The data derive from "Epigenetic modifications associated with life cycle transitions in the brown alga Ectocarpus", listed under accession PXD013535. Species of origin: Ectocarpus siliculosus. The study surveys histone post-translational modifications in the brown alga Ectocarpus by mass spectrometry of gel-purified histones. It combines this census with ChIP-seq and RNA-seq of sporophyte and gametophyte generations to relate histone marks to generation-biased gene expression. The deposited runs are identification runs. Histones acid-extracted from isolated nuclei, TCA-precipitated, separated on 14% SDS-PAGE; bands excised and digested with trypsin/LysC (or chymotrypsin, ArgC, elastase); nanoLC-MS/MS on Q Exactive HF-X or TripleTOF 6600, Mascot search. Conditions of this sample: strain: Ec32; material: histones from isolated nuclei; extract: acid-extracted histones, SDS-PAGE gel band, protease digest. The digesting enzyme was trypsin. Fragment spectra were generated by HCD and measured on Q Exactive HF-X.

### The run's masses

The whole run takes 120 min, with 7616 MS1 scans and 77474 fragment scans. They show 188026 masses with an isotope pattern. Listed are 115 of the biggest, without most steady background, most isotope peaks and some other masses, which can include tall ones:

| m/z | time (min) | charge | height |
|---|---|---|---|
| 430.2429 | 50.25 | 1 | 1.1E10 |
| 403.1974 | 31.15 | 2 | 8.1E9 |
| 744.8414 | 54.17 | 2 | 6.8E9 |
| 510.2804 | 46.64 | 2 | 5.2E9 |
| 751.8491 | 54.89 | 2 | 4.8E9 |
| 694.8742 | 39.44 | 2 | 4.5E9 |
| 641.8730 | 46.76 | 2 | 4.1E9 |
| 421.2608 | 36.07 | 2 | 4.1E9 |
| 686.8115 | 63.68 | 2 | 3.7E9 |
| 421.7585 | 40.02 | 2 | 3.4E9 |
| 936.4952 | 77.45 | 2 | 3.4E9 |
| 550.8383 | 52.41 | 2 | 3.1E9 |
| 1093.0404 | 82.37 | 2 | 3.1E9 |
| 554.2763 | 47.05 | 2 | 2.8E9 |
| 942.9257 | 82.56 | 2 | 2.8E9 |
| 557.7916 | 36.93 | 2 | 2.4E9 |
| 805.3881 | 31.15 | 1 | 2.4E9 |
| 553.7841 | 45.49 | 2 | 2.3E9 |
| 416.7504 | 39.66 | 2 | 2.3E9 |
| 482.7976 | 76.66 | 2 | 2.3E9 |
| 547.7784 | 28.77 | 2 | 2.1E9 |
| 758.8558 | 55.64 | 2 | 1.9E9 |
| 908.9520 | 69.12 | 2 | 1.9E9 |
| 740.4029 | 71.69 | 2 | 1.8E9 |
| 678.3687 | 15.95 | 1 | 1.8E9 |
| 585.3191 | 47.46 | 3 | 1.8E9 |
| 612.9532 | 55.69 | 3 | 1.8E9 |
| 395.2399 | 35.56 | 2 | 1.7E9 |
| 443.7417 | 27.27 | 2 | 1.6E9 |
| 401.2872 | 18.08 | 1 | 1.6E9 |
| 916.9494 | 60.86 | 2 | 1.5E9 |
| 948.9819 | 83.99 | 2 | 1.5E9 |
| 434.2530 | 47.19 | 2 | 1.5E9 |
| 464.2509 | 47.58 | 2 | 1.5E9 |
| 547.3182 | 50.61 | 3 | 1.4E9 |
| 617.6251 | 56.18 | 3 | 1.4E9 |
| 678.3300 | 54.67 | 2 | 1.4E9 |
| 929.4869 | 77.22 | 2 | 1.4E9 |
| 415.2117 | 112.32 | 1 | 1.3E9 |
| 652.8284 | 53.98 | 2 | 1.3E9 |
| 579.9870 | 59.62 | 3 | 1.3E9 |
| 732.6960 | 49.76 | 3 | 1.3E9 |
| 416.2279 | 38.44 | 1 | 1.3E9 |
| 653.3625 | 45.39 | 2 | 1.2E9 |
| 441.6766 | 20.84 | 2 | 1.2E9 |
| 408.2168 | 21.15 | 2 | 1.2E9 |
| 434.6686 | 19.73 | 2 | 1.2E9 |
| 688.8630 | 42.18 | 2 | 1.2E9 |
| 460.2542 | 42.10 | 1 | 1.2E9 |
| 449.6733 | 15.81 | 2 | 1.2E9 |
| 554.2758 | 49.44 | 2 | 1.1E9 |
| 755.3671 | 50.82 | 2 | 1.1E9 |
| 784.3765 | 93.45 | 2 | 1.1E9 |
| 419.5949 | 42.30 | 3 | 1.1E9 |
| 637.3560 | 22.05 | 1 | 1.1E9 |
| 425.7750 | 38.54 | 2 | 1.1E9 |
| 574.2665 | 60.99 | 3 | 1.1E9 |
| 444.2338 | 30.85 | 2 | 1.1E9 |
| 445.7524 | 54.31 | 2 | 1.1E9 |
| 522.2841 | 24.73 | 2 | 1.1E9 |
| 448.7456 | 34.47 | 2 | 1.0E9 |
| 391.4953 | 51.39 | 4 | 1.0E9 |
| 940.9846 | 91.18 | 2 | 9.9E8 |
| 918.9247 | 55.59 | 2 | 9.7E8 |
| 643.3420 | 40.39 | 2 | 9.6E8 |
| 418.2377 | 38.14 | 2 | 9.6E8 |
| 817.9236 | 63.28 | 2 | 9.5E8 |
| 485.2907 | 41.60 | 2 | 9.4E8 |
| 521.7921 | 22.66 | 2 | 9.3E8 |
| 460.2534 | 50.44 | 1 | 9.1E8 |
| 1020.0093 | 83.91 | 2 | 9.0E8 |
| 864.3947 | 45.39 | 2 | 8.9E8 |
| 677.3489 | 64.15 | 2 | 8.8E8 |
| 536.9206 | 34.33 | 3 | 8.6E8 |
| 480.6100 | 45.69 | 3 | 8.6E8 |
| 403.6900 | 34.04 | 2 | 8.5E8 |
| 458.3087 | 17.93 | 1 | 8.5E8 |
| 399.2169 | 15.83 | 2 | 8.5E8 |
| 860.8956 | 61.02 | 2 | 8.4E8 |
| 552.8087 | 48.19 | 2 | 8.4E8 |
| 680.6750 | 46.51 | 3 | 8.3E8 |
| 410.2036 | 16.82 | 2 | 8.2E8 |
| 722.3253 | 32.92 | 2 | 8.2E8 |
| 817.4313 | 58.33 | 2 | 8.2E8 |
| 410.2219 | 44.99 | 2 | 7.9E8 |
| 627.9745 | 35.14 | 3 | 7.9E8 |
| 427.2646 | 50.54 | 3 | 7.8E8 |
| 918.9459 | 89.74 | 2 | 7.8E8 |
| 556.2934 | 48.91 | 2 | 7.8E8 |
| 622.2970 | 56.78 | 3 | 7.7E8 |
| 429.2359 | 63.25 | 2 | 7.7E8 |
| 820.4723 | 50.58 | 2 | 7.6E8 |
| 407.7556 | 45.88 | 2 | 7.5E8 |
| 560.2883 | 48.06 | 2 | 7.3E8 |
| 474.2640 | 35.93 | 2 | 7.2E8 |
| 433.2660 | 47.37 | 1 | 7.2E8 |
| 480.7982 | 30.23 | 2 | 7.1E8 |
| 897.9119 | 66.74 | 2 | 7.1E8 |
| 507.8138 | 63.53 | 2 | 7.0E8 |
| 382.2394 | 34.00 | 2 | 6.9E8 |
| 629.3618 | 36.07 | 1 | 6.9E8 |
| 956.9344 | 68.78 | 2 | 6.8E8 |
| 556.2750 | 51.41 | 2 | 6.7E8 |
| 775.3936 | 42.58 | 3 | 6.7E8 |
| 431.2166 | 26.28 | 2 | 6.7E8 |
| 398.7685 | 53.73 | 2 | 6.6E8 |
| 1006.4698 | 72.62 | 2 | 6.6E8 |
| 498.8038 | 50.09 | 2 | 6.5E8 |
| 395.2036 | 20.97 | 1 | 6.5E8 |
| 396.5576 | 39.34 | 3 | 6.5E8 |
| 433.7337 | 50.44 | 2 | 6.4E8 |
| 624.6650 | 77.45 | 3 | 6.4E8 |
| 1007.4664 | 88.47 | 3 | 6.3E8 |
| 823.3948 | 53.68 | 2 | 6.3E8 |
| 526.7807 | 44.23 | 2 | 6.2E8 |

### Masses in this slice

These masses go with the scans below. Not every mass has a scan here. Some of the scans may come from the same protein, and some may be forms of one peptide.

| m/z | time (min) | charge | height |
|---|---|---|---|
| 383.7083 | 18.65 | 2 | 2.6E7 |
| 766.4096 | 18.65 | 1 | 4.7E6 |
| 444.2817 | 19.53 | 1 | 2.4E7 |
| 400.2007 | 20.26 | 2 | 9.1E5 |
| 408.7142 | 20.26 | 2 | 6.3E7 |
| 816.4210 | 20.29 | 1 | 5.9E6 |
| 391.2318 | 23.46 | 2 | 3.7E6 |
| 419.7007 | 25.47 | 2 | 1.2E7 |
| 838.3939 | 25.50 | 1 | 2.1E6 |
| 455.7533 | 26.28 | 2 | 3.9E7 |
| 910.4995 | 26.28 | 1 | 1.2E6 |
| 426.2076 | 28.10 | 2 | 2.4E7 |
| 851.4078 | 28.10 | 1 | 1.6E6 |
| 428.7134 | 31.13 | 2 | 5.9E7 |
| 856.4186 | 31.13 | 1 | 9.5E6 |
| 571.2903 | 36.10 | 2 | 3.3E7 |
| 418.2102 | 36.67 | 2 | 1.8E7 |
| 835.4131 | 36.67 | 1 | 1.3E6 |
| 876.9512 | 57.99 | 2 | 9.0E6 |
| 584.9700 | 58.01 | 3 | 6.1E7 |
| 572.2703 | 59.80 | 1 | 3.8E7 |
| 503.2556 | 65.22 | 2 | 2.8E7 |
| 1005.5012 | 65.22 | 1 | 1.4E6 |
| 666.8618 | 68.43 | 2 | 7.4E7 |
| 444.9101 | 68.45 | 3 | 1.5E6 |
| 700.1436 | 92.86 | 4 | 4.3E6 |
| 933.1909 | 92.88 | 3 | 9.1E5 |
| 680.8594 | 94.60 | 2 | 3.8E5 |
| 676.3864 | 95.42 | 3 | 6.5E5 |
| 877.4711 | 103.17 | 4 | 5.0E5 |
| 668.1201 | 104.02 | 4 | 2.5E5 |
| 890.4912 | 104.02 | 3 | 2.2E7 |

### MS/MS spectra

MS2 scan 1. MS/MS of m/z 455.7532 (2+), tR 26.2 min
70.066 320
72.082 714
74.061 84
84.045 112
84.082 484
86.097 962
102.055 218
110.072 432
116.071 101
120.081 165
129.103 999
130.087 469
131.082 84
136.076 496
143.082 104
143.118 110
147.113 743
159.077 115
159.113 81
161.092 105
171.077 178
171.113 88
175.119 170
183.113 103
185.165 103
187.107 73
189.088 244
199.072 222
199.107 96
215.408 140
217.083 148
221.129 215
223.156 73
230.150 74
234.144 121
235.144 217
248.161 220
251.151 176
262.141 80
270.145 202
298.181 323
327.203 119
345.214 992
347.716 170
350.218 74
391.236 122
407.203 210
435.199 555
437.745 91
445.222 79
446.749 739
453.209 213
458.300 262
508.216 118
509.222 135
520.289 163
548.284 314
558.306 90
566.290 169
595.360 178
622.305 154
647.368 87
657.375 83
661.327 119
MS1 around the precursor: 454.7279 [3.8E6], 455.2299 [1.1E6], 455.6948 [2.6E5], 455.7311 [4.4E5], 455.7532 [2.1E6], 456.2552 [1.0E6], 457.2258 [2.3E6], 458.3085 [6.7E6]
Marked peaks: 129.103 (y1-H2O) | 345.214 (y3) | 86.097 (imm L/I) | 147.113 (y1) | 446.749 (precursor-H2O^2+) | 72.082 (imm V) | 435.199 (b4-H2O) | 84.082 (imm K-NH3) | 130.087 (y1-NH3) | 110.072 (imm H) | 298.181 (y5^2+) | 70.066 (imm P) | 548.284 (b5-H2O) | 458.300 (y4) | 189.088 (a2) | 199.072 (b2-H2O) | 248.161 (y2) | 102.055 (a1) | 453.209 (b4) | 595.360 (y5) | 251.151 (int(HI)) | 347.716 (y6^2+) | 566.290 (b5) | 217.083 (b2) | 391.236 (y7^2+) | 327.203 (y3-H2O) | 84.045 (imm E-H2O) | 199.107 (int(PT)) | 171.113 (int(PT-CO)) | 74.061 (imm T) | 159.113 (int(SV-CO)) | 230.150 (y2-H2O) | 350.218 (int(VHI)) | 187.107 (int(SV)) | 223.156 (int(HI-CO))
Plausible peptides:
#1 ESVHIPTK	0.99

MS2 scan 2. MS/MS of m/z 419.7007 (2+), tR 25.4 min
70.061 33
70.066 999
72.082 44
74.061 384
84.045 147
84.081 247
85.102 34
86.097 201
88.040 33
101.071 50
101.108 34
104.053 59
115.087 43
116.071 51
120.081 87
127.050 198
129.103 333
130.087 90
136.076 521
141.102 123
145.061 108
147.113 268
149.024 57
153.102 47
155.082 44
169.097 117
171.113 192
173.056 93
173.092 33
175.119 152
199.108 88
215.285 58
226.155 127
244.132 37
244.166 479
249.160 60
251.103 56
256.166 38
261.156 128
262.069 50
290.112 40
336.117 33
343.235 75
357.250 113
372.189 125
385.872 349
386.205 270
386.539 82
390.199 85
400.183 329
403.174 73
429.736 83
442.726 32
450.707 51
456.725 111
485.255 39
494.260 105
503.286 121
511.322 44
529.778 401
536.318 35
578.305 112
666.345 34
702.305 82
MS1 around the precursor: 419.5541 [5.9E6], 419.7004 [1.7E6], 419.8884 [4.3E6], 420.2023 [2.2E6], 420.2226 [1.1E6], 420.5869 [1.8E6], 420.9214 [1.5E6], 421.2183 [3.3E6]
Marked peaks: 136.076 (imm Y) | 129.103 (y1-H2O) | 147.113 (y1) | 84.081 (imm K-NH3) | 86.097 (imm L/I) | 84.045 (imm E-H2O) | 261.156 (y2) | 372.189 (y3-H2O) | 503.286 (y4) | 145.061 (a2) | 173.056 (b2) | 130.087 (y1-NH3) | 390.199 (y3) | 244.132 (y2-NH3) | 101.108 (imm K) | 666.345 (y5) | 336.117 (b3) | 88.040 (imm D)
Plausible peptides:
#1 GDYLENK	0.99

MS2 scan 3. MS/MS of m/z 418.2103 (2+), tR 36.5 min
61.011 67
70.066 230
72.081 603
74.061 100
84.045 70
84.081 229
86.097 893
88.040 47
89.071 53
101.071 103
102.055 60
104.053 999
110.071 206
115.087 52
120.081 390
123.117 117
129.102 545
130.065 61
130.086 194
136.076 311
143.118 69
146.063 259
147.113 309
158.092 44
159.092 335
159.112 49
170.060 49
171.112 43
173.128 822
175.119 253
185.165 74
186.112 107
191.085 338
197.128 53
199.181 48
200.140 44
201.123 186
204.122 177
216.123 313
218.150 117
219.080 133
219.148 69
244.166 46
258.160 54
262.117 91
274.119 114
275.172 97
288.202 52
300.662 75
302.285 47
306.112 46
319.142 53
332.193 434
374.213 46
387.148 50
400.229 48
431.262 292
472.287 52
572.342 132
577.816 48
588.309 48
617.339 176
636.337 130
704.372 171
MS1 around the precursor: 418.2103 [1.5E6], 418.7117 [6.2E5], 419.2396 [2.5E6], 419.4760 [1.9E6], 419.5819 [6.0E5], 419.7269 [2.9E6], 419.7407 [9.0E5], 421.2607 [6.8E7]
Marked peaks: 104.053 (imm M) | 72.081 (imm V) | 129.102 (y1-H2O) | 332.193 (y4) | 191.085 (a2) | 159.092 (imm W) | 147.113 (y1) | 431.262 (y5) | 84.081 (imm K-NH3) | 130.086 (y1-NH3) | 201.123 (y2-NH3) | 617.339 (y6) | 704.372 (y7) | 219.080 (b2) | 218.150 (y2) | 275.172 (y3) | 300.662 (y6-NH3^2+) | 387.148 (b3-H2O) | 200.140 (y2-H2O)
Plausible peptides:
#1 MSWVGGAK	0.99

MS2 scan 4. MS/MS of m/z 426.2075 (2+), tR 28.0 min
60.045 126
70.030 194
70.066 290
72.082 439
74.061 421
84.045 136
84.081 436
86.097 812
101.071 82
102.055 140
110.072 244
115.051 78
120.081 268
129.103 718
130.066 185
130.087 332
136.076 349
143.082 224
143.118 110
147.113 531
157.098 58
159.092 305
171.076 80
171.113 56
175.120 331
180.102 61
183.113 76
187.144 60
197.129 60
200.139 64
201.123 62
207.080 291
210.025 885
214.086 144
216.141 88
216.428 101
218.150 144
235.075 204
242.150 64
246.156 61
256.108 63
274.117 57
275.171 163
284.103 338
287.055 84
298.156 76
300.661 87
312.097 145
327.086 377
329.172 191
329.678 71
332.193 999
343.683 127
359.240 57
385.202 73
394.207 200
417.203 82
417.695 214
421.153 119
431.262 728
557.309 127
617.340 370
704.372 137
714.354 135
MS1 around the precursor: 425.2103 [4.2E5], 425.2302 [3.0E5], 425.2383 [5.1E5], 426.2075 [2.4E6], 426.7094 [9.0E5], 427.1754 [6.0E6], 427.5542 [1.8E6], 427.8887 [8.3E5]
Relative to scan 3, the neutral mass is about 15.99 Da heavier. Shared peaks include that scan's y1, y2, y3, y4, y5, y6 and y7. Moved by the same mass: that scan's b2 to 235.075.
Marked peaks: 332.193 (y4) | 431.262 (y5) | 129.103 (y1-H2O) | 147.113 (y1) | 72.082 (imm V) | 84.081 (imm K-NH3) | 617.340 (y6) | 130.087 (y1-NH3) | 159.092 (imm W) | 207.080 (a2) | 417.695 (precursor-NH3^2+) | 235.075 (b2) | 394.207 (precursor-CH4SO^2+) | 275.171 (y3) | 218.150 (y2) | 704.372 (y7) | 343.683 (y7-H2O^2+) | 60.045 (imm S) | 421.153 (b3) | 300.661 (y6-NH3^2+) | 417.203 (precursor-H2O^2+) | 171.076 (b2-CH4SO) | 200.139 (y2-H2O) | 201.123 (y2-NH3)
Plausible peptides:
#1 M[Oxidation]SWVGGAK	0.99

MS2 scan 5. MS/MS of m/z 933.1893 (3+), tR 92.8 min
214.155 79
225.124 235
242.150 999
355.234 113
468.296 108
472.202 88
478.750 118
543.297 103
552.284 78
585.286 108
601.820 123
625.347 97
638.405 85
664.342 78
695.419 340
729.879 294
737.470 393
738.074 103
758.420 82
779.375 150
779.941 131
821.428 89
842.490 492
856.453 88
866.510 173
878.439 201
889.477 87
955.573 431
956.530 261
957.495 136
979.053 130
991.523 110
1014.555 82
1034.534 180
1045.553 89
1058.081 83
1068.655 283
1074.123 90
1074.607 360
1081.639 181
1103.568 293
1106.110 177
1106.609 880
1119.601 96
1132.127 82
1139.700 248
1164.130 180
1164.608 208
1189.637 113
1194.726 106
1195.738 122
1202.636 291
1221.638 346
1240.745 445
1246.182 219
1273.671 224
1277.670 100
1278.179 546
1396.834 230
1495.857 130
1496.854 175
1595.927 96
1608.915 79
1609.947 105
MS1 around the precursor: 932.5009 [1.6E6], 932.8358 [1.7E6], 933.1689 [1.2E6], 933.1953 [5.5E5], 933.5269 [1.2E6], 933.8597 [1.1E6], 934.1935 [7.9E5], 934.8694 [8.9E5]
Marked peaks: 842.490 (y8) | 1240.745 (y12) | 955.573 (y9) | 695.419 (y7) | 729.879 (b14^2+) | 1103.568 (b10) | 1202.636 (b11) | 1068.655 (y10) | 1139.700 (y11) | 1396.834 (y14) | 1273.671 (b12) | 601.820 (b11^2+) | 478.750 (b9^2+) | 468.296 (y4) | 543.297 (b5-NH3) | 1595.927 (y16) | 821.428 (b16-NH3^2+) | 856.453 (b17-H2O^2+) | 638.405 (y6) | 552.284 (b10^2+)
Plausible peptides:
#1 KFIGNPNNAFVAQGVTALLFGGLHLAK	0.99

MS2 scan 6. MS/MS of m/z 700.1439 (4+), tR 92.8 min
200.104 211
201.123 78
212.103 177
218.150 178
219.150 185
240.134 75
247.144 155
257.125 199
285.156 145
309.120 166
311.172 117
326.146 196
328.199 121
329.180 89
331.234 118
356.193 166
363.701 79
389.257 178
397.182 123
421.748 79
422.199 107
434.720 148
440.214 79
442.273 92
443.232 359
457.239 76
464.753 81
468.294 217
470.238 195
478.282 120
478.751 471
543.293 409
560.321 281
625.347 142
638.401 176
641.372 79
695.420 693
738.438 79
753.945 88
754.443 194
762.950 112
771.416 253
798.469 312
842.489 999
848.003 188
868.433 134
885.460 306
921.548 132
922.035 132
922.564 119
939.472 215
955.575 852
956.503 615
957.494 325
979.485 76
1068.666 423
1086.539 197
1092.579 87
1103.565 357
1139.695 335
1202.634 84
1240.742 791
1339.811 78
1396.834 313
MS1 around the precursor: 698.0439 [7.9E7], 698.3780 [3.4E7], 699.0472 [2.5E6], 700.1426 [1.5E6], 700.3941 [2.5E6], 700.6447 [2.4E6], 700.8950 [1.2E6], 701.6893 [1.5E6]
Same neutral mass as scan 5, at another charge and at about the same time. The peaks in common include that scan's y6, y7, y8, y9, y10, y11, y12 and y14.
Marked peaks: 842.489 (y8) | 955.575 (y9) | 1240.742 (y12) | 695.420 (y7) | 956.503 (b9) | 478.751 (b9^2+) | 1068.666 (y10) | 543.293 (b5-NH3) | 443.232 (b8^2+) | 1103.565 (b10) | 1139.695 (y11) | 1396.834 (y14) | 798.469 (y16^2+) | 885.460 (b8) | 560.321 (b5) | 771.416 (b7) | 468.294 (y4) | 939.472 (b9-NH3) | 200.104 (int(AQ)) | 257.125 (int(AQG)) | 1086.539 (b10-NH3) | 326.146 (int(NPN)) | 470.238 (b9-NH3^2+) | 754.443 (y15-NH3^2+) | 848.003 (y17^2+) | 219.150 (int(FV-CO)) | 218.150 (y2) | 389.257 (b3) | 212.103 (int(NP)) | 638.401 (y6) | 356.193 (int(VAQG)) | 247.144 (int(FV)) | 434.720 (b8-NH3^2+) | 285.156 (int(IGN)) | 868.433 (b8-NH3) | 397.182 (int(PNNA)) | 331.234 (y3) | 762.950 (y15^2+) | 329.180 (int(GVTA)) | 753.945 (y15-H2O^2+) | 1202.634 (b11) | 421.748 (y8^2+) | 201.123 (y2-NH3) | 1339.811 (y13)
Plausible peptides:
#1 KFIGNPNNAFVAQGVTALLFGGLHLAK	0.99

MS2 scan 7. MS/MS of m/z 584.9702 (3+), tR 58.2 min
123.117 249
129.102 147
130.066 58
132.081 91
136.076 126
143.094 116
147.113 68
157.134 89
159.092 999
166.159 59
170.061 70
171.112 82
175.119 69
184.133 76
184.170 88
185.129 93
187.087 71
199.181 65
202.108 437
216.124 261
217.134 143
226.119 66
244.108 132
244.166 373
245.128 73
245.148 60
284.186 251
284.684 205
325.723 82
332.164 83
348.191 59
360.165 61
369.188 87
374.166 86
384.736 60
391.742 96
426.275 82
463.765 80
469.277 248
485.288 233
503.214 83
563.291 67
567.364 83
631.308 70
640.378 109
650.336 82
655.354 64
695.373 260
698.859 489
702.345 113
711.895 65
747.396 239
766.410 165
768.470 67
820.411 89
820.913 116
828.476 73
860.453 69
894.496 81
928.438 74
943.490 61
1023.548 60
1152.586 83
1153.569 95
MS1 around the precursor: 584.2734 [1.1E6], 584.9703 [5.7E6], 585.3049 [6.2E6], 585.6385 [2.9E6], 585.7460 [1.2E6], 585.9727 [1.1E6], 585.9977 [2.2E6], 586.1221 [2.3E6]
Marked peaks: 159.092 (imm W) | 698.859 (y12^2+) | 244.166 (y2) | 695.373 (y6) | 469.277 (y4) | 766.410 (y7) | 129.102 (y1-H2O) | 820.913 (y14^2+ isotope) | 702.345 (int(PFEEKA)) | 820.411 (y14^2+) | 1152.586 (y10) | 503.214 (int(PFEE)) | 171.112 (b2) | 650.336 (y11^2+) | 631.308 (int(PFEEK)) | 147.113 (y1) | 1023.548 (y9) | 348.191 (y6^2+)
Plausible peptides:
#1 IGWPFEEKAPEPQPK	0.99

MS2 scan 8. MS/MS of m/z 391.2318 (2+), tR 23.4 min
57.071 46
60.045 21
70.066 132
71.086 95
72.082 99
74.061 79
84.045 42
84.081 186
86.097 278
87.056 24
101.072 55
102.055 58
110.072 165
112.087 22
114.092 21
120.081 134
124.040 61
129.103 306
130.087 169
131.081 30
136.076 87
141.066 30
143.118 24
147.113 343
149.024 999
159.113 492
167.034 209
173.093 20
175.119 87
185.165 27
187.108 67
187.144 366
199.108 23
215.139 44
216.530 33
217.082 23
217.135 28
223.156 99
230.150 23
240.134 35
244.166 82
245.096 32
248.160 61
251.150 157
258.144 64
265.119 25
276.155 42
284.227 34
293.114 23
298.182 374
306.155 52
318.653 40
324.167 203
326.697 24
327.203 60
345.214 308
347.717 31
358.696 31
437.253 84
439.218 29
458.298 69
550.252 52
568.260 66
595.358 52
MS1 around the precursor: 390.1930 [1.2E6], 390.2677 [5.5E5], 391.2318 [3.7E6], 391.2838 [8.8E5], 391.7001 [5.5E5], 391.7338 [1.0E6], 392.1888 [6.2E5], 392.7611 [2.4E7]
Compared with scan 1, the neutral mass is about 129.04 Da lighter. Shared peaks include scan 1's y1, y2, y3, y4, y5, y5^2+ and y6^2+. Moved by the same mass: scan 1's b4 to 324.167 (b3 here), b5 to 437.253 (b4 here).
Marked peaks: 159.113 (a2) | 298.182 (y5^2+) | 147.113 (y1) | 345.214 (y3) | 129.103 (y1-H2O) | 86.097 (imm L/I) | 324.167 (b3) | 84.081 (imm K-NH3) | 130.087 (y1-NH3) | 110.072 (imm H) | 251.150 (int(HI)) | 70.066 (imm P) | 72.082 (imm V) | 223.156 (int(HI-CO)) | 437.253 (b4) | 74.061 (imm T) | 458.298 (y4) | 187.108 (b2) | 248.160 (y2) | 327.203 (y3-H2O) | 595.358 (y5) | 306.155 (b3-H2O) | 347.717 (y6^2+) | 230.150 (y2-H2O) | 199.108 (int(PT)) | 60.045 (a1)
Plausible peptides:
#1 SVHIPTK	0.99

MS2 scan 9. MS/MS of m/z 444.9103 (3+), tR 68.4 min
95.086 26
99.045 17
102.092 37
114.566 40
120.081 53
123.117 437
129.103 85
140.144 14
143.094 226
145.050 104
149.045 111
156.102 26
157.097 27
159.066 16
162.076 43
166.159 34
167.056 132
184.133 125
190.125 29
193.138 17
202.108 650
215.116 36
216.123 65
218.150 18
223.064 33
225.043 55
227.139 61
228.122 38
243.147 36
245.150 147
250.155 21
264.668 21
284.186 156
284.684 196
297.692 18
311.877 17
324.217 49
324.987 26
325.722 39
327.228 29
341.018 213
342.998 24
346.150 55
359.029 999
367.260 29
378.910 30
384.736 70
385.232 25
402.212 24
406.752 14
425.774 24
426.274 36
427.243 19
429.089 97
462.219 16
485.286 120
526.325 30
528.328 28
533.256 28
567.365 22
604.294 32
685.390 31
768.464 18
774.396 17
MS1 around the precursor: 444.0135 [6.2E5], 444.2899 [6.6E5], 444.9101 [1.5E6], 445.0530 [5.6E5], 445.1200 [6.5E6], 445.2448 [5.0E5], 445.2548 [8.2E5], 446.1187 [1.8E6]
Marked peaks: 129.103 (a2) | 120.081 (imm F) | 604.294 (y6) | 533.256 (y5) | 157.097 (b2) | 218.150 (y2) | 774.396 (y8) | 462.219 (y4)
Plausible peptides:
#1 GVVGVFGLAADEAK	0.90

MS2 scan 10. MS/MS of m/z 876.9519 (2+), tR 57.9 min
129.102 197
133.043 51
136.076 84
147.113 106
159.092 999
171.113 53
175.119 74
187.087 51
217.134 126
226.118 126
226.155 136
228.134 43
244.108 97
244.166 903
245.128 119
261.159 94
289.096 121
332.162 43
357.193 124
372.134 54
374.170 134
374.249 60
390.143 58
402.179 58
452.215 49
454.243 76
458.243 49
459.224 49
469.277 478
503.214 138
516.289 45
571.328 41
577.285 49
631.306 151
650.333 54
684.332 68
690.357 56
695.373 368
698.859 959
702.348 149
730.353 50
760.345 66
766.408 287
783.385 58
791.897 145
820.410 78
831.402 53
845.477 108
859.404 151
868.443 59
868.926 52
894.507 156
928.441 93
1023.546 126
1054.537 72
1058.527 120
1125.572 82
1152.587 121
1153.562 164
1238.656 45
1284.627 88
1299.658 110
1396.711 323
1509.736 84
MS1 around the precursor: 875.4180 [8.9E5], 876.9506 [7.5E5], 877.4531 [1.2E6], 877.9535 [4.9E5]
The same neutral mass as scan 7, in a different charge state and at about the same time. Recurring here: scan 7's y4, y6, y7, y9, y10, y11^2+, y12^2+ and y14^2+.
Marked peaks: 159.092 (imm W) | 698.859 (y12^2+) | 244.166 (y2) | 469.277 (y4) | 695.373 (y6) | 1396.711 (y12) | 766.408 (y7) | 129.102 (y1-H2O) | 894.507 (y8) | 859.404 (b7) | 631.306 (int(PFEEK)) | 702.348 (int(PFEEKA)) | 791.897 (y13^2+) | 503.214 (int(PFEE)) | 226.155 (y2-H2O) | 374.170 (int(PFE)) | 226.118 (int(PQ)) | 1023.546 (y9) | 217.134 (int(PF-CO)) | 357.193 (b3) | 1152.587 (y10) | 1058.527 (b9) | 245.128 (int(PF)) | 1299.658 (y11) | 147.113 (y1) | 244.108 (int(GW)) | 1284.627 (b11) | 1509.736 (b13) | 820.410 (y14^2+) | 454.243 (b4) | 868.443 (precursor-NH3^2+) | 783.385 (y13-NH3^2+) | 650.333 (y11^2+) | 171.113 (b2) | 831.402 (a7) | 730.353 (b6) | 452.215 (int(PEPQ))
Plausible peptides:
#1 IGWPFEEKAPEPQPK	0.99

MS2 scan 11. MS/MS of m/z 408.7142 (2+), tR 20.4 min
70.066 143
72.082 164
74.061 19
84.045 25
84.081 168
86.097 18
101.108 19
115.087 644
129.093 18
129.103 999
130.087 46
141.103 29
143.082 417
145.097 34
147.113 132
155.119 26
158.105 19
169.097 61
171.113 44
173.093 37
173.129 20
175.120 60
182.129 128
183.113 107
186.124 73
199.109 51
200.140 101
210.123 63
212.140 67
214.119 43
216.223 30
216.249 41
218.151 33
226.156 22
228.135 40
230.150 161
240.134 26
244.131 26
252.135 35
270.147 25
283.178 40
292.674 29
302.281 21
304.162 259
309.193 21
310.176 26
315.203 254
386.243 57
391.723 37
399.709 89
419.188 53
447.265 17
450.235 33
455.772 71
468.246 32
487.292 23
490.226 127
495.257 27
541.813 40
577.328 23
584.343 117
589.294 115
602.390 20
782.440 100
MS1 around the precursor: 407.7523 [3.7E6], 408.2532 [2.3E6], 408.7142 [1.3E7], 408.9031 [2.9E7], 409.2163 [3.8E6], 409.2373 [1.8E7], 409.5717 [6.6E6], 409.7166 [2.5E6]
Marked peaks: 304.162 (y2) | 72.082 (imm V) | 490.226 (y4) | 589.294 (y5) | 200.140 (a2) | 399.709 (precursor-H2O^2+) | 210.123 (b2-H2O) | 175.120 (y1) | 419.188 (y3) | 228.135 (b2) | 495.257 (b5-H2O) | 310.176 (b3-NH3) | 84.045 (imm E-H2O) | 309.193 (b3-H2O)
Plausible peptides:
#1 QVVADER	0.98

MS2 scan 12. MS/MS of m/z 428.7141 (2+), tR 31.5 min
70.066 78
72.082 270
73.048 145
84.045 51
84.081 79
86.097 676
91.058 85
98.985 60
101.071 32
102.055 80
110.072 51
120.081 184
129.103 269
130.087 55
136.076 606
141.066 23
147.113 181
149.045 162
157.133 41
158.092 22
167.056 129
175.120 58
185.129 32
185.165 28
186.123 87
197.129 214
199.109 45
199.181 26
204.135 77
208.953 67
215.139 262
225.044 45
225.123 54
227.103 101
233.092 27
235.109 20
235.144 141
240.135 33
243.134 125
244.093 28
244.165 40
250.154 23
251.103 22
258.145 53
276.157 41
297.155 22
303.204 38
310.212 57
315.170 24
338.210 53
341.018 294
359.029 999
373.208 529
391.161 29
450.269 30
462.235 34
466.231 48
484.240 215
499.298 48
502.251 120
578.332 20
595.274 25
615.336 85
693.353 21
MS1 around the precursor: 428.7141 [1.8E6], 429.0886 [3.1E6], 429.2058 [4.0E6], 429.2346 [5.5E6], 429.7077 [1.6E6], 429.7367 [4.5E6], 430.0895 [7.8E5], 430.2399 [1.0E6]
Marked peaks: 136.076 (imm Y) | 72.082 (imm V) | 129.103 (y1-H2O) | 120.081 (imm F) | 147.113 (y1) | 186.123 (y2-H2O) | 84.081 (imm K-NH3) | 204.135 (y2) | 130.087 (y1-NH3) | 84.045 (imm Q-NH3) | 303.204 (y3) | 101.071 (imm Q) | 450.269 (y4) | 251.103 (a2) | 693.353 (y6) | 578.332 (y5)
Plausible peptides:
#1 YDQFVGK	0.99

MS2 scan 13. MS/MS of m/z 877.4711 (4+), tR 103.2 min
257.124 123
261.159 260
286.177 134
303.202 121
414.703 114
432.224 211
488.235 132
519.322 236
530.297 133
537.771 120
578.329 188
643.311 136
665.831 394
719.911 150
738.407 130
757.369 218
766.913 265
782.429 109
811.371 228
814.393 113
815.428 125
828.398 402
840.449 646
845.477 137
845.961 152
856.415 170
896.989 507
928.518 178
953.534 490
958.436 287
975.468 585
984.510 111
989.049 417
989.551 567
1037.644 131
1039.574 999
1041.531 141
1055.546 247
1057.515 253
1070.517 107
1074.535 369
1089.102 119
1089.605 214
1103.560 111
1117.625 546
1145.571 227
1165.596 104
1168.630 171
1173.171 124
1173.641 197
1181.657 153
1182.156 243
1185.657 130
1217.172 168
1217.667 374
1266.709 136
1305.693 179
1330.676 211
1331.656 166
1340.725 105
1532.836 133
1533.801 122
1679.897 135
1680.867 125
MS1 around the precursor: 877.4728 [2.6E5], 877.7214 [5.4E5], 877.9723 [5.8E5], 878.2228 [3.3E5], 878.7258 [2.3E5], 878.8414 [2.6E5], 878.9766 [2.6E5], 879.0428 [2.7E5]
Marked peaks: 1039.574 (y19^2+) | 840.449 (y15^2+) | 975.468 (b9) | 989.551 (y18^2+ isotope) | 1117.625 (y21^2+) | 896.989 (y16^2+) | 953.534 (y17^2+) | 989.049 (y18^2+) | 828.398 (b8) | 1217.667 (b24-H2O^2+) | 1074.535 (b10) | 958.436 (b9-NH3) | 766.913 (y14^2+) | 261.159 (b2) | 1057.515 (b10-NH3) | 1055.546 (y9) | 1182.156 (y22^2+ isotope) | 811.371 (b8-NH3) | 1145.571 (b11) | 757.369 (b7) | 1089.605 (y20^2+ isotope) | 1330.676 (b13) | 432.224 (b4) | 578.329 (y5) | 1305.693 (y11) | 1168.630 (y10) | 856.415 (y7) | 1217.172 (y23^2+) | 1181.657 (y22^2+) | 643.311 (b6) | 1266.709 (y24^2+) | 1679.897 (y15) | 286.177 (y3-NH3) | 1532.836 (y14) | 738.407 (y13^2+) | 1680.867 (b32^2+) | 257.124 (int(AQG)) | 303.202 (y3) | 1089.102 (y20^2+) | 984.510 (y8)
Plausible peptides:
#1 FIGNPNNAFVAQGVTALLFGGLHLAKYDQFVGK	0.99

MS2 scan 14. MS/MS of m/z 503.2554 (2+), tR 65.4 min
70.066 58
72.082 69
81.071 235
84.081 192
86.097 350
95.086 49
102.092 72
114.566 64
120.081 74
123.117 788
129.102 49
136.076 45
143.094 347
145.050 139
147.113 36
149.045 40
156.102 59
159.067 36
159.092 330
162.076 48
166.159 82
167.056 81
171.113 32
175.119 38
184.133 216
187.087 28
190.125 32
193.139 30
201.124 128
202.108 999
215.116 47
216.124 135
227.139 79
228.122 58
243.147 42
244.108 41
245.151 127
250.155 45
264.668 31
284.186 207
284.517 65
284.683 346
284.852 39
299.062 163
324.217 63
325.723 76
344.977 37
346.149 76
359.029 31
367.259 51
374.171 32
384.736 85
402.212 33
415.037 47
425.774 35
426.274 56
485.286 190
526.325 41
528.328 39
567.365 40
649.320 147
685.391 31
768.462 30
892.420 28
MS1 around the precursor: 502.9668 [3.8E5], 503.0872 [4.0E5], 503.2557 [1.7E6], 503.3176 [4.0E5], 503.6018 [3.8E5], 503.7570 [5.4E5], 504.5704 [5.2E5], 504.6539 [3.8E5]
Relative to scan 10, this peptide measures about 747.39 Da lighter. Shared peaks include scan 10's b2 and y1. Moved by the same mass: that scan's y12 to 649.320 (y5 here).
Marked peaks: 86.097 (imm L/I) | 159.092 (imm W) | 84.081 (imm K-NH3) | 649.320 (y5) | 120.081 (imm F) | 70.066 (imm P) | 129.102 (y1-H2O) | 147.113 (y1) | 171.113 (b2) | 892.420 (y7)
Plausible peptides:
#1 IGWPFEEK	0.90

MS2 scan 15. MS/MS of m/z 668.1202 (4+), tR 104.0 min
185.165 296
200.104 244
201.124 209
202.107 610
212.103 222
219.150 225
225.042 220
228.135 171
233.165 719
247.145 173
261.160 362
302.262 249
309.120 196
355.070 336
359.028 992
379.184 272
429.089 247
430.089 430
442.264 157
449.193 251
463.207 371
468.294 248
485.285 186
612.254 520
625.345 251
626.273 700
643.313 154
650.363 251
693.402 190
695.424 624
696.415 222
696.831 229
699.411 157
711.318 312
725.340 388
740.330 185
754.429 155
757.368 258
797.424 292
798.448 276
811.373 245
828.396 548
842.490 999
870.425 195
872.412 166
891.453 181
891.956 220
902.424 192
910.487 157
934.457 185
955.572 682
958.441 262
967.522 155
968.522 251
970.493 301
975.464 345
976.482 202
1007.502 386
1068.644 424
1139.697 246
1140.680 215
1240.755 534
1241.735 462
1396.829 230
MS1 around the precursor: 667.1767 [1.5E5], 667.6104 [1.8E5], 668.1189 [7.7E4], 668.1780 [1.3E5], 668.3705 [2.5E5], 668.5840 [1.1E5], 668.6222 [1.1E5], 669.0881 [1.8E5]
Compared with scan 5, this peptide measures about 128.09 Da lighter. The peaks in common include that scan's y4, y7, y8, y9, y10, y11, y12 and y14. Moved by the same mass: that scan's b10 to 975.464 (b9 here).
Marked peaks: 842.490 (y8) | 233.165 (a2) | 955.572 (y9) | 695.424 (y7) | 828.396 (b8) | 1240.755 (y12) | 1068.644 (y10) | 261.160 (b2) | 975.464 (b9) | 958.441 (b9-NH3) | 757.368 (b7) | 468.294 (y4) | 1139.697 (y11) | 811.373 (b8-NH3) | 1396.829 (y14) | 201.124 (y2-NH3) | 740.330 (b7-NH3) | 228.135 (int(GGL)) | 754.429 (y15-NH3^2+) | 643.313 (b6)
Plausible peptides:
#1 FIGNPNNAFVAQGVTALLFGGLHLAK	0.99

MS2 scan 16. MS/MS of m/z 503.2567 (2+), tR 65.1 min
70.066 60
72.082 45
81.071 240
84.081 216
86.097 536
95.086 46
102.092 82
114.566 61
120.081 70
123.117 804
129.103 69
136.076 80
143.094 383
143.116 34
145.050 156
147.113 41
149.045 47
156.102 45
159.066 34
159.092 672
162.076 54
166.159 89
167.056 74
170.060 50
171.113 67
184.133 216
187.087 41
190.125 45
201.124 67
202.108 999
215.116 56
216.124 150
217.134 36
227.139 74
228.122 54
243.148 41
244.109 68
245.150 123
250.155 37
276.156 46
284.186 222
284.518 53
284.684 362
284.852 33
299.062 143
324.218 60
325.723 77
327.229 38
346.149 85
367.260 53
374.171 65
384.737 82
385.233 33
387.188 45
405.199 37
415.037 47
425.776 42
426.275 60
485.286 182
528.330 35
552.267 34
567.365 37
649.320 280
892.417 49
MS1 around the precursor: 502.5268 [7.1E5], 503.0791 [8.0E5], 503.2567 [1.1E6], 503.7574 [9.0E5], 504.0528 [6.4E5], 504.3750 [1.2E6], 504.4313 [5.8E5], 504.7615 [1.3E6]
Same precursor as scan 14 and at about the same time. The peaks in common include that scan's b2, y1, y5 and y7.
Marked peaks: 159.092 (imm W) | 86.097 (imm L/I) | 649.320 (y5) | 84.081 (imm K-NH3) | 120.081 (imm F) | 129.103 (y1-H2O) | 171.113 (b2) | 374.171 (int(PFE)) | 70.066 (imm P) | 892.417 (y7) | 276.156 (y2) | 387.188 (y3-H2O) | 147.113 (y1) | 405.199 (y3) | 143.116 (a2) | 552.267 (y4)
Plausible peptides:
#1 IGWPFEEK	0.99

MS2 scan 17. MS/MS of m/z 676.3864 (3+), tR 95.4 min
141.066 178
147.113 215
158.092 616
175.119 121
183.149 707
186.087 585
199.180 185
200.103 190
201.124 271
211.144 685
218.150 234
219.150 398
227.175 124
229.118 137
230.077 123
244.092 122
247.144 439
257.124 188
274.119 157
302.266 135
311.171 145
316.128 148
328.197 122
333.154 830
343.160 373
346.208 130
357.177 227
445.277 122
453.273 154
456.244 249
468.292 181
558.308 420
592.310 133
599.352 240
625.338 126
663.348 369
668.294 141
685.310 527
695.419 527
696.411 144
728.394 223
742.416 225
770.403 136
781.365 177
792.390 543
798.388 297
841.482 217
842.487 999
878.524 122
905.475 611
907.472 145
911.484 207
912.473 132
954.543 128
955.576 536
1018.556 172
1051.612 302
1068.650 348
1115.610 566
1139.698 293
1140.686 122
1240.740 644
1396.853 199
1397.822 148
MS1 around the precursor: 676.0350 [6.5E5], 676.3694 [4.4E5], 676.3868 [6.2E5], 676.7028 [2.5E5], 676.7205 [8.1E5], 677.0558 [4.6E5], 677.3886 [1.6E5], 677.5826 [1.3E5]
Compared with scan 15, this peptide measures about 642.31 Da lighter. Shared peaks include scan 15's y4, y7, y8, y9, y10, y11 and y12. Moved by the same mass: that scan's b8 to 186.087 (b2 here), b9 to 333.154 (b3 here).
Marked peaks: 842.487 (y8) | 333.154 (b3) | 1240.740 (y12) | 158.092 (a2) | 186.087 (b2) | 955.576 (y9) | 695.419 (y7) | 1068.650 (y10) | 1139.698 (y11) | 201.124 (y2-NH3) | 218.150 (y2) | 147.113 (y1) | 257.124 (int(AQG)) | 468.292 (y4) | 316.128 (b3-NH3)
Plausible peptides:
#1 NAFVAQGVTALLFGGLHLAK	0.99

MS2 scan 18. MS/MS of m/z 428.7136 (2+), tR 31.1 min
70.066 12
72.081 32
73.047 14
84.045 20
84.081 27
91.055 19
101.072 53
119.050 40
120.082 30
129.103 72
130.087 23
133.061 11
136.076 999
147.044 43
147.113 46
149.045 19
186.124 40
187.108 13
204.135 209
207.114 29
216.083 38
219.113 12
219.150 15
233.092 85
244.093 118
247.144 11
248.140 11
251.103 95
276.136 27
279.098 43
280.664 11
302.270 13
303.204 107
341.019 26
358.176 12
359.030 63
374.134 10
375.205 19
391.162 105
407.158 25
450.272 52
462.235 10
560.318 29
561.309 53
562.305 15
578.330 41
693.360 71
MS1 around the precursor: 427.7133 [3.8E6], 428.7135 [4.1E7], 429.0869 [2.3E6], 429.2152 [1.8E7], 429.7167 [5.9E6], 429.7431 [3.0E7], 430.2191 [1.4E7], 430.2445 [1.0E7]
The same precursor as scan 12 and at about the same time. The peaks in common include that scan's y1, y2, y3, y4, y5 and y6.
Marked peaks: 136.076 (imm Y) | 204.135 (y2) | 244.093 (int(DQ)) | 303.204 (y3) | 391.162 (int(DQF)) | 251.103 (a2) | 129.103 (y1-H2O) | 693.360 (y6) | 101.072 (imm Q) | 561.309 (y5-NH3) | 450.272 (y4) | 147.113 (y1) | 279.098 (b2) | 578.330 (y5) | 186.124 (y2-H2O) | 72.081 (imm V) | 120.082 (imm F) | 84.081 (imm K-NH3) | 276.136 (int(QF)) | 407.158 (b3) | 130.087 (y1-NH3) | 84.045 (imm Q-NH3) | 375.205 (int(QFV)) | 219.150 (int(FV-CO)) | 187.108 (y2-NH3) | 248.140 (int(QF-CO)) | 247.144 (int(FV))
Plausible peptides:
#1 YDQFVGK	0.99

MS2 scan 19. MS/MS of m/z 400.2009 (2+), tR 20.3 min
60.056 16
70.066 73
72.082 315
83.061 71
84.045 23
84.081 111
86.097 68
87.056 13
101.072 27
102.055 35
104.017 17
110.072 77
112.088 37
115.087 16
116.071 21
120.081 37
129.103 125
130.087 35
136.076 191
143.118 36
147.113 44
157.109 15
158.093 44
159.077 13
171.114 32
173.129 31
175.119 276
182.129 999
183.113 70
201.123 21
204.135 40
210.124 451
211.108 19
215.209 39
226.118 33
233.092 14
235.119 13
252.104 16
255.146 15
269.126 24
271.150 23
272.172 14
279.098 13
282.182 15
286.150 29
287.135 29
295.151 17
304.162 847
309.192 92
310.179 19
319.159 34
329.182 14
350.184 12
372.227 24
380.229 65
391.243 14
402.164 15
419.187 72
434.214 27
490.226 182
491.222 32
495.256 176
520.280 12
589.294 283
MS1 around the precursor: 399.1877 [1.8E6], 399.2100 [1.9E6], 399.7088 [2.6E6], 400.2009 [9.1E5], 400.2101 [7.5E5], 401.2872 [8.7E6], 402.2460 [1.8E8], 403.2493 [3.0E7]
Against scan 11, this peptide measures about 17.03 Da lighter. Shared peaks include that scan's y1, y2, y3, y4 and y5. Moved by the same mass: scan 11's b2 to 211.108.
Marked peaks: 304.162 (y2) | 72.082 (imm V) | 589.294 (y5) | 175.119 (y1) | 490.226 (y4) | 419.187 (y3) | 183.113 (a2) | 158.093 (y1-NH3) | 112.088 (imm R-NH3) | 143.118 (int(VA-CO)) | 102.055 (imm E) | 171.114 (int(VA)) | 286.150 (y2-H2O) | 287.135 (y2-NH3) | 101.072 (imm Q) | 84.045 (a1) | 310.179 (b3) | 211.108 (b2) | 295.151 (y5^2+) | 157.109 (y1-H2O) | 402.164 (y3-NH3) | 282.182 (a3)
Plausible peptides:
#1 [Gln->pyro-Glu]-QVVADER	0.99

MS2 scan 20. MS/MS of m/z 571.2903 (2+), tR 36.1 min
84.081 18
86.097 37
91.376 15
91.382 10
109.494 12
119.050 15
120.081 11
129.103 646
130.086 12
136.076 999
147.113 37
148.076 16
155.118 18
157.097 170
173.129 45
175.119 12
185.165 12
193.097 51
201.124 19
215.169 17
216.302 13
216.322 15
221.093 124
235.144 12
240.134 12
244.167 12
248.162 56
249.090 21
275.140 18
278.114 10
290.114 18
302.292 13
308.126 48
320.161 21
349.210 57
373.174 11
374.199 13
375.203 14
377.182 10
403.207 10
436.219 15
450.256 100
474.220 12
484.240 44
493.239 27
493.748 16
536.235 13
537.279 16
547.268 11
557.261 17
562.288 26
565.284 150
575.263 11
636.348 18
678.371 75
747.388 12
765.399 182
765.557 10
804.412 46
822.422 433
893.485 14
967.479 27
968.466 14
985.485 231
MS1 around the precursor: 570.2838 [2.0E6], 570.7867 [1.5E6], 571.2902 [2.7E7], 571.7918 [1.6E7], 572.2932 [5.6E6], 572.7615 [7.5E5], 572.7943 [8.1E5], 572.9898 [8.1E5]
Marked peaks: 136.076 (imm Y) | 129.103 (a2) | 822.422 (y8) | 985.485 (y9) | 765.399 (y7) | 157.097 (b2) | 565.284 (y5) | 221.093 (int(YG)) | 450.256 (y4) | 678.371 (y6) | 349.210 (y3) | 248.162 (y2) | 193.097 (int(YG-CO)) | 308.126 (int(YGS)) | 804.412 (y8-H2O) | 173.129 (int(SI-CO)) | 484.240 (y9-H2O^2+) | 147.113 (y1) | 86.097 (imm L/I) | 967.479 (y9-H2O) | 562.288 (precursor-H2O^2+) | 320.161 (b3) | 201.124 (int(SI)) | 290.114 (int(YGS-H2O)) | 84.081 (imm K-NH3) | 968.466 (y9-NH3) | 374.199 (y7-H2O^2+) | 747.388 (y7-H2O) | 130.086 (y1-NH3) | 373.174 (int(GSID)) | 547.268 (y5-H2O) | 377.182 (b4)
Plausible peptides:
#1 GVYGSIDTTTK	0.99

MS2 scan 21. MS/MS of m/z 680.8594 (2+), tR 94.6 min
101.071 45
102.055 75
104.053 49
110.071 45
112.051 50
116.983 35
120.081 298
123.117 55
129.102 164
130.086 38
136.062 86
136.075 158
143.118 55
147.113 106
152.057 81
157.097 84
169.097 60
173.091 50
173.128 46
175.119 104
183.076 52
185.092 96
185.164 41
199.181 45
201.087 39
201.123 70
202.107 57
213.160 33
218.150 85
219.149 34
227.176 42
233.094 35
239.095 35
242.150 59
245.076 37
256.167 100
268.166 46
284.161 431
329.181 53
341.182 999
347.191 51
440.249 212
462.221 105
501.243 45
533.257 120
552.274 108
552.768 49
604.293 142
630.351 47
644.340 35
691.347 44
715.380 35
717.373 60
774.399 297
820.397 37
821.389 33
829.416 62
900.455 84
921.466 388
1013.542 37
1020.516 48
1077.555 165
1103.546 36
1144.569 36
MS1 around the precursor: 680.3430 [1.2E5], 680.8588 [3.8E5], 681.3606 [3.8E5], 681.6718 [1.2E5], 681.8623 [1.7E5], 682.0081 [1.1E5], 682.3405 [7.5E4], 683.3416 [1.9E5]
Against scan 9, this peptide measures about 28.00 Da heavier. The peaks in common include that scan's y2, y4, y5, y6 and y8. Shifted by that mass: scan 9's b2 to 185.092.
Marked peaks: 341.182 (b4) | 284.161 (b3) | 921.466 (y9) | 120.081 (imm F) | 774.399 (y8) | 440.249 (b5) | 1077.555 (y11) | 129.102 (y1-H2O) | 604.293 (y6) | 533.257 (y5) | 147.113 (y1) | 462.221 (y4) | 256.167 (a3) | 185.092 (b2) | 218.150 (y2) | 157.097 (a2) | 102.055 (imm E) | 201.123 (y2-NH3) | 717.373 (y7) | 242.150 (int(GLA)) | 329.181 (y3-H2O) | 183.076 (int(EA-H2O)) | 347.191 (y3) | 173.091 (int(EA-CO)) | 201.087 (int(EA)) | 130.086 (y1-NH3) | 245.076 (int(DE)) | 644.340 (b7)
Plausible peptides:
#1 [Formyl]-GVVGVFGLAADEAK	0.90

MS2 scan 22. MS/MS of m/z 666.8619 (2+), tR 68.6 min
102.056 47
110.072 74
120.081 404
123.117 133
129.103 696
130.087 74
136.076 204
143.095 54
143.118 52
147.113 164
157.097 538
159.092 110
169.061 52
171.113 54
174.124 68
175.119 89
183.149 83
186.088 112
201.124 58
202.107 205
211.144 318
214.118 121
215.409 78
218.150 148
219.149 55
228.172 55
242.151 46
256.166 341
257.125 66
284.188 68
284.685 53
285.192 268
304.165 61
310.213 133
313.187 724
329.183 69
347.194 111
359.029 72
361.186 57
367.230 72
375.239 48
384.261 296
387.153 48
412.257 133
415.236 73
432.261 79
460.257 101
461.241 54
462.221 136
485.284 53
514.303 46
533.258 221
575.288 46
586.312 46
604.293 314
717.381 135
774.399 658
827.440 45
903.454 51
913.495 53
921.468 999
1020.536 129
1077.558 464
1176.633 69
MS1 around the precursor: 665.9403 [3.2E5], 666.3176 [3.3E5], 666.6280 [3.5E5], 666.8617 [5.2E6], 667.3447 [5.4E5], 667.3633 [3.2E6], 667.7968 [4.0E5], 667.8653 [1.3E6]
Same neutral mass as scan 9, in a different charge state and at about the same time. Shared peaks include that scan's b2, y2, y4, y5, y6 and y8.
Marked peaks: 921.468 (y9) | 313.187 (b4) | 129.103 (a2) | 774.399 (y8) | 157.097 (b2) | 1077.558 (y11) | 120.081 (imm F) | 256.166 (b3) | 604.293 (y6) | 384.261 (a5) | 285.192 (a4) | 533.258 (y5) | 147.113 (y1) | 218.150 (y2) | 462.221 (y4) | 717.381 (y7) | 412.257 (b5) | 1020.536 (y10) | 347.194 (y3) | 130.087 (y1-NH3) | 329.183 (y3-H2O) | 1176.633 (y12) | 304.165 (int(GVF)) | 201.124 (y2-NH3) | 361.186 (int(GVFG)) | 228.172 (a3) | 171.113 (int(GL)) | 461.241 (y9^2+) | 143.118 (int(GL-CO)) | 903.454 (y9-H2O) | 387.153 (int(AADE)) | 102.056 (imm E) | 242.151 (int(GLA))
Plausible peptides:
#1 GVVGVFGLAADEAK	0.99

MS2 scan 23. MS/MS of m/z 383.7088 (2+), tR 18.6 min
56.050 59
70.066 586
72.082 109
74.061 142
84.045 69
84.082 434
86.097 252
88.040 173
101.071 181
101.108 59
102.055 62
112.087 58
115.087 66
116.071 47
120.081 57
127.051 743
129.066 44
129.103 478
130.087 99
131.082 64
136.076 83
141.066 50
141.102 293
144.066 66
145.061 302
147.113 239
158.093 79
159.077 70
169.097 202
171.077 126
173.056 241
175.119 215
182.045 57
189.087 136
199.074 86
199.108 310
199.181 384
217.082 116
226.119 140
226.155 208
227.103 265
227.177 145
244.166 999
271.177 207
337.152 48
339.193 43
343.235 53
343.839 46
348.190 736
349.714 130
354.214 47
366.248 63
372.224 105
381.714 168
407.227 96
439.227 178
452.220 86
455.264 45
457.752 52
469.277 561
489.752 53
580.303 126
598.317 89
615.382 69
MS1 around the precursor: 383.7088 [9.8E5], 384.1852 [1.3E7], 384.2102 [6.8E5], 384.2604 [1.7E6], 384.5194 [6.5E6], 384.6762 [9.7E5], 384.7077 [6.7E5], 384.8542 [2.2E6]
Relative to scan 7, this peptide measures about 986.49 Da lighter. Shared peaks include scan 7's y1, y2, y4 and y6^2+.
Marked peaks: 244.166 (y2) | 348.190 (y6^2+) | 70.066 (imm P) | 469.277 (y4) | 129.103 (y1-H2O) | 84.082 (imm K-NH3) | 141.102 (a2) | 147.113 (y1) | 226.155 (y2-H2O) | 169.097 (b2) | 101.071 (imm Q) | 372.224 (y3) | 130.087 (y1-NH3) | 598.317 (y5) | 84.045 (imm E-H2O) | 102.055 (imm E) | 101.108 (imm K) | 354.214 (y3-H2O)
Plausible peptides:
#1 APEPQPK	0.99

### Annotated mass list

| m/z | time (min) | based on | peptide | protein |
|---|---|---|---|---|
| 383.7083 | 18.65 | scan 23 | APEPQPK | Uncharacterized protein (D8LC15) |
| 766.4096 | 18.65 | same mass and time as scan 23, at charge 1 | APEPQPK | Uncharacterized protein (D8LC15) |
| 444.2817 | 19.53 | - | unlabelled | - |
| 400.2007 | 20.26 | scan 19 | [Gln->pyro-Glu]-QVVADER | Uncharacterized protein (D8LC15) |
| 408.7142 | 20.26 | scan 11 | QVVADER | Uncharacterized protein (D8LC15) |
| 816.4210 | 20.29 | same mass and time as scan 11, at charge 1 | QVVADER | Uncharacterized protein (D8LC15) |
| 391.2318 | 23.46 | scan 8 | SVHIPTK | Uncharacterized protein (D8LC15) |
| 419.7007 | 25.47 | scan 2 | GDYLENK | Uncharacterized protein (D8LC15) |
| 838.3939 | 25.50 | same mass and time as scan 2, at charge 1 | GDYLENK | Uncharacterized protein (D8LC15) |
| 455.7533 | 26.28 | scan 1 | ESVHIPTK | Uncharacterized protein (D8LC15) |
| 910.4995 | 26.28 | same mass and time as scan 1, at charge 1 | ESVHIPTK | Uncharacterized protein (D8LC15) |
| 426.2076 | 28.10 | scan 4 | M[Oxidation]SWVGGAK | Uncharacterized protein (D8LC15) |
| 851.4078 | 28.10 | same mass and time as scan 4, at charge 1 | M[Oxidation]SWVGGAK | Uncharacterized protein (D8LC15) |
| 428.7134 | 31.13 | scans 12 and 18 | YDQFVGK | Uncharacterized protein (D8LC15) |
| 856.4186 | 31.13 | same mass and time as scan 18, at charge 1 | YDQFVGK | Uncharacterized protein (D8LC15) |
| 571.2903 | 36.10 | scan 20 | GVYGSIDTTTK | Uncharacterized protein (D8LC15) |
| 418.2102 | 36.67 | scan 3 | MSWVGGAK | Uncharacterized protein (D8LC15) |
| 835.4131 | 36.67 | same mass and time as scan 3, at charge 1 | MSWVGGAK | Uncharacterized protein (D8LC15) |
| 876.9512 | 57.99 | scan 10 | IGWPFEEKAPEPQPK | Uncharacterized protein (D8LC15) |
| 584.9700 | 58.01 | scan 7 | IGWPFEEKAPEPQPK | Uncharacterized protein (D8LC15) |
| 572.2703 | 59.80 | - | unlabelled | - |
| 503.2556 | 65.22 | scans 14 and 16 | IGWPFEEK | Uncharacterized protein (D8LC15) |
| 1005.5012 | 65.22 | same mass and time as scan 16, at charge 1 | IGWPFEEK | Uncharacterized protein (D8LC15) |
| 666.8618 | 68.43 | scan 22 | GVVGVFGLAADEAK | Uncharacterized protein (D8LC15) |
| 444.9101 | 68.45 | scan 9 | GVVGVFGLAADEAK | Uncharacterized protein (D8LC15) |
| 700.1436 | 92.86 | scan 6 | KFIGNPNNAFVAQGVTALLFGGLHLAK | Uncharacterized protein (D8LC15) |
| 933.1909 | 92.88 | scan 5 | KFIGNPNNAFVAQGVTALLFGGLHLAK | Uncharacterized protein (D8LC15) |
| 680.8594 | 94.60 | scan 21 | [Formyl]-GVVGVFGLAADEAK | Uncharacterized protein (D8LC15) |
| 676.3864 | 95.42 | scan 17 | NAFVAQGVTALLFGGLHLAK | Uncharacterized protein (D8LC15) |
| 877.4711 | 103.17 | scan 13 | FIGNPNNAFVAQGVTALLFGGLHLAKYDQFVGK | Uncharacterized protein (D8LC15) |
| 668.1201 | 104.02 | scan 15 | FIGNPNNAFVAQGVTALLFGGLHLAK | Uncharacterized protein (D8LC15) |
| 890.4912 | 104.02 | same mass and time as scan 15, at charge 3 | FIGNPNNAFVAQGVTALLFGGLHLAK | Uncharacterized protein (D8LC15) |

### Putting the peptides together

- Scans 1, 2, 3, 4, 5, 6, 7, 8, 9, 10, 11, 12, 13, 14, 15, 16, 17, 18, 19, 20, 21, 22 and 23: 15 peptides of Uncharacterized protein (Esi_0010_0114, D8LC15). These scans cover residues 41-47, 51-75, 101-138 and 143-176 of its 275 residues.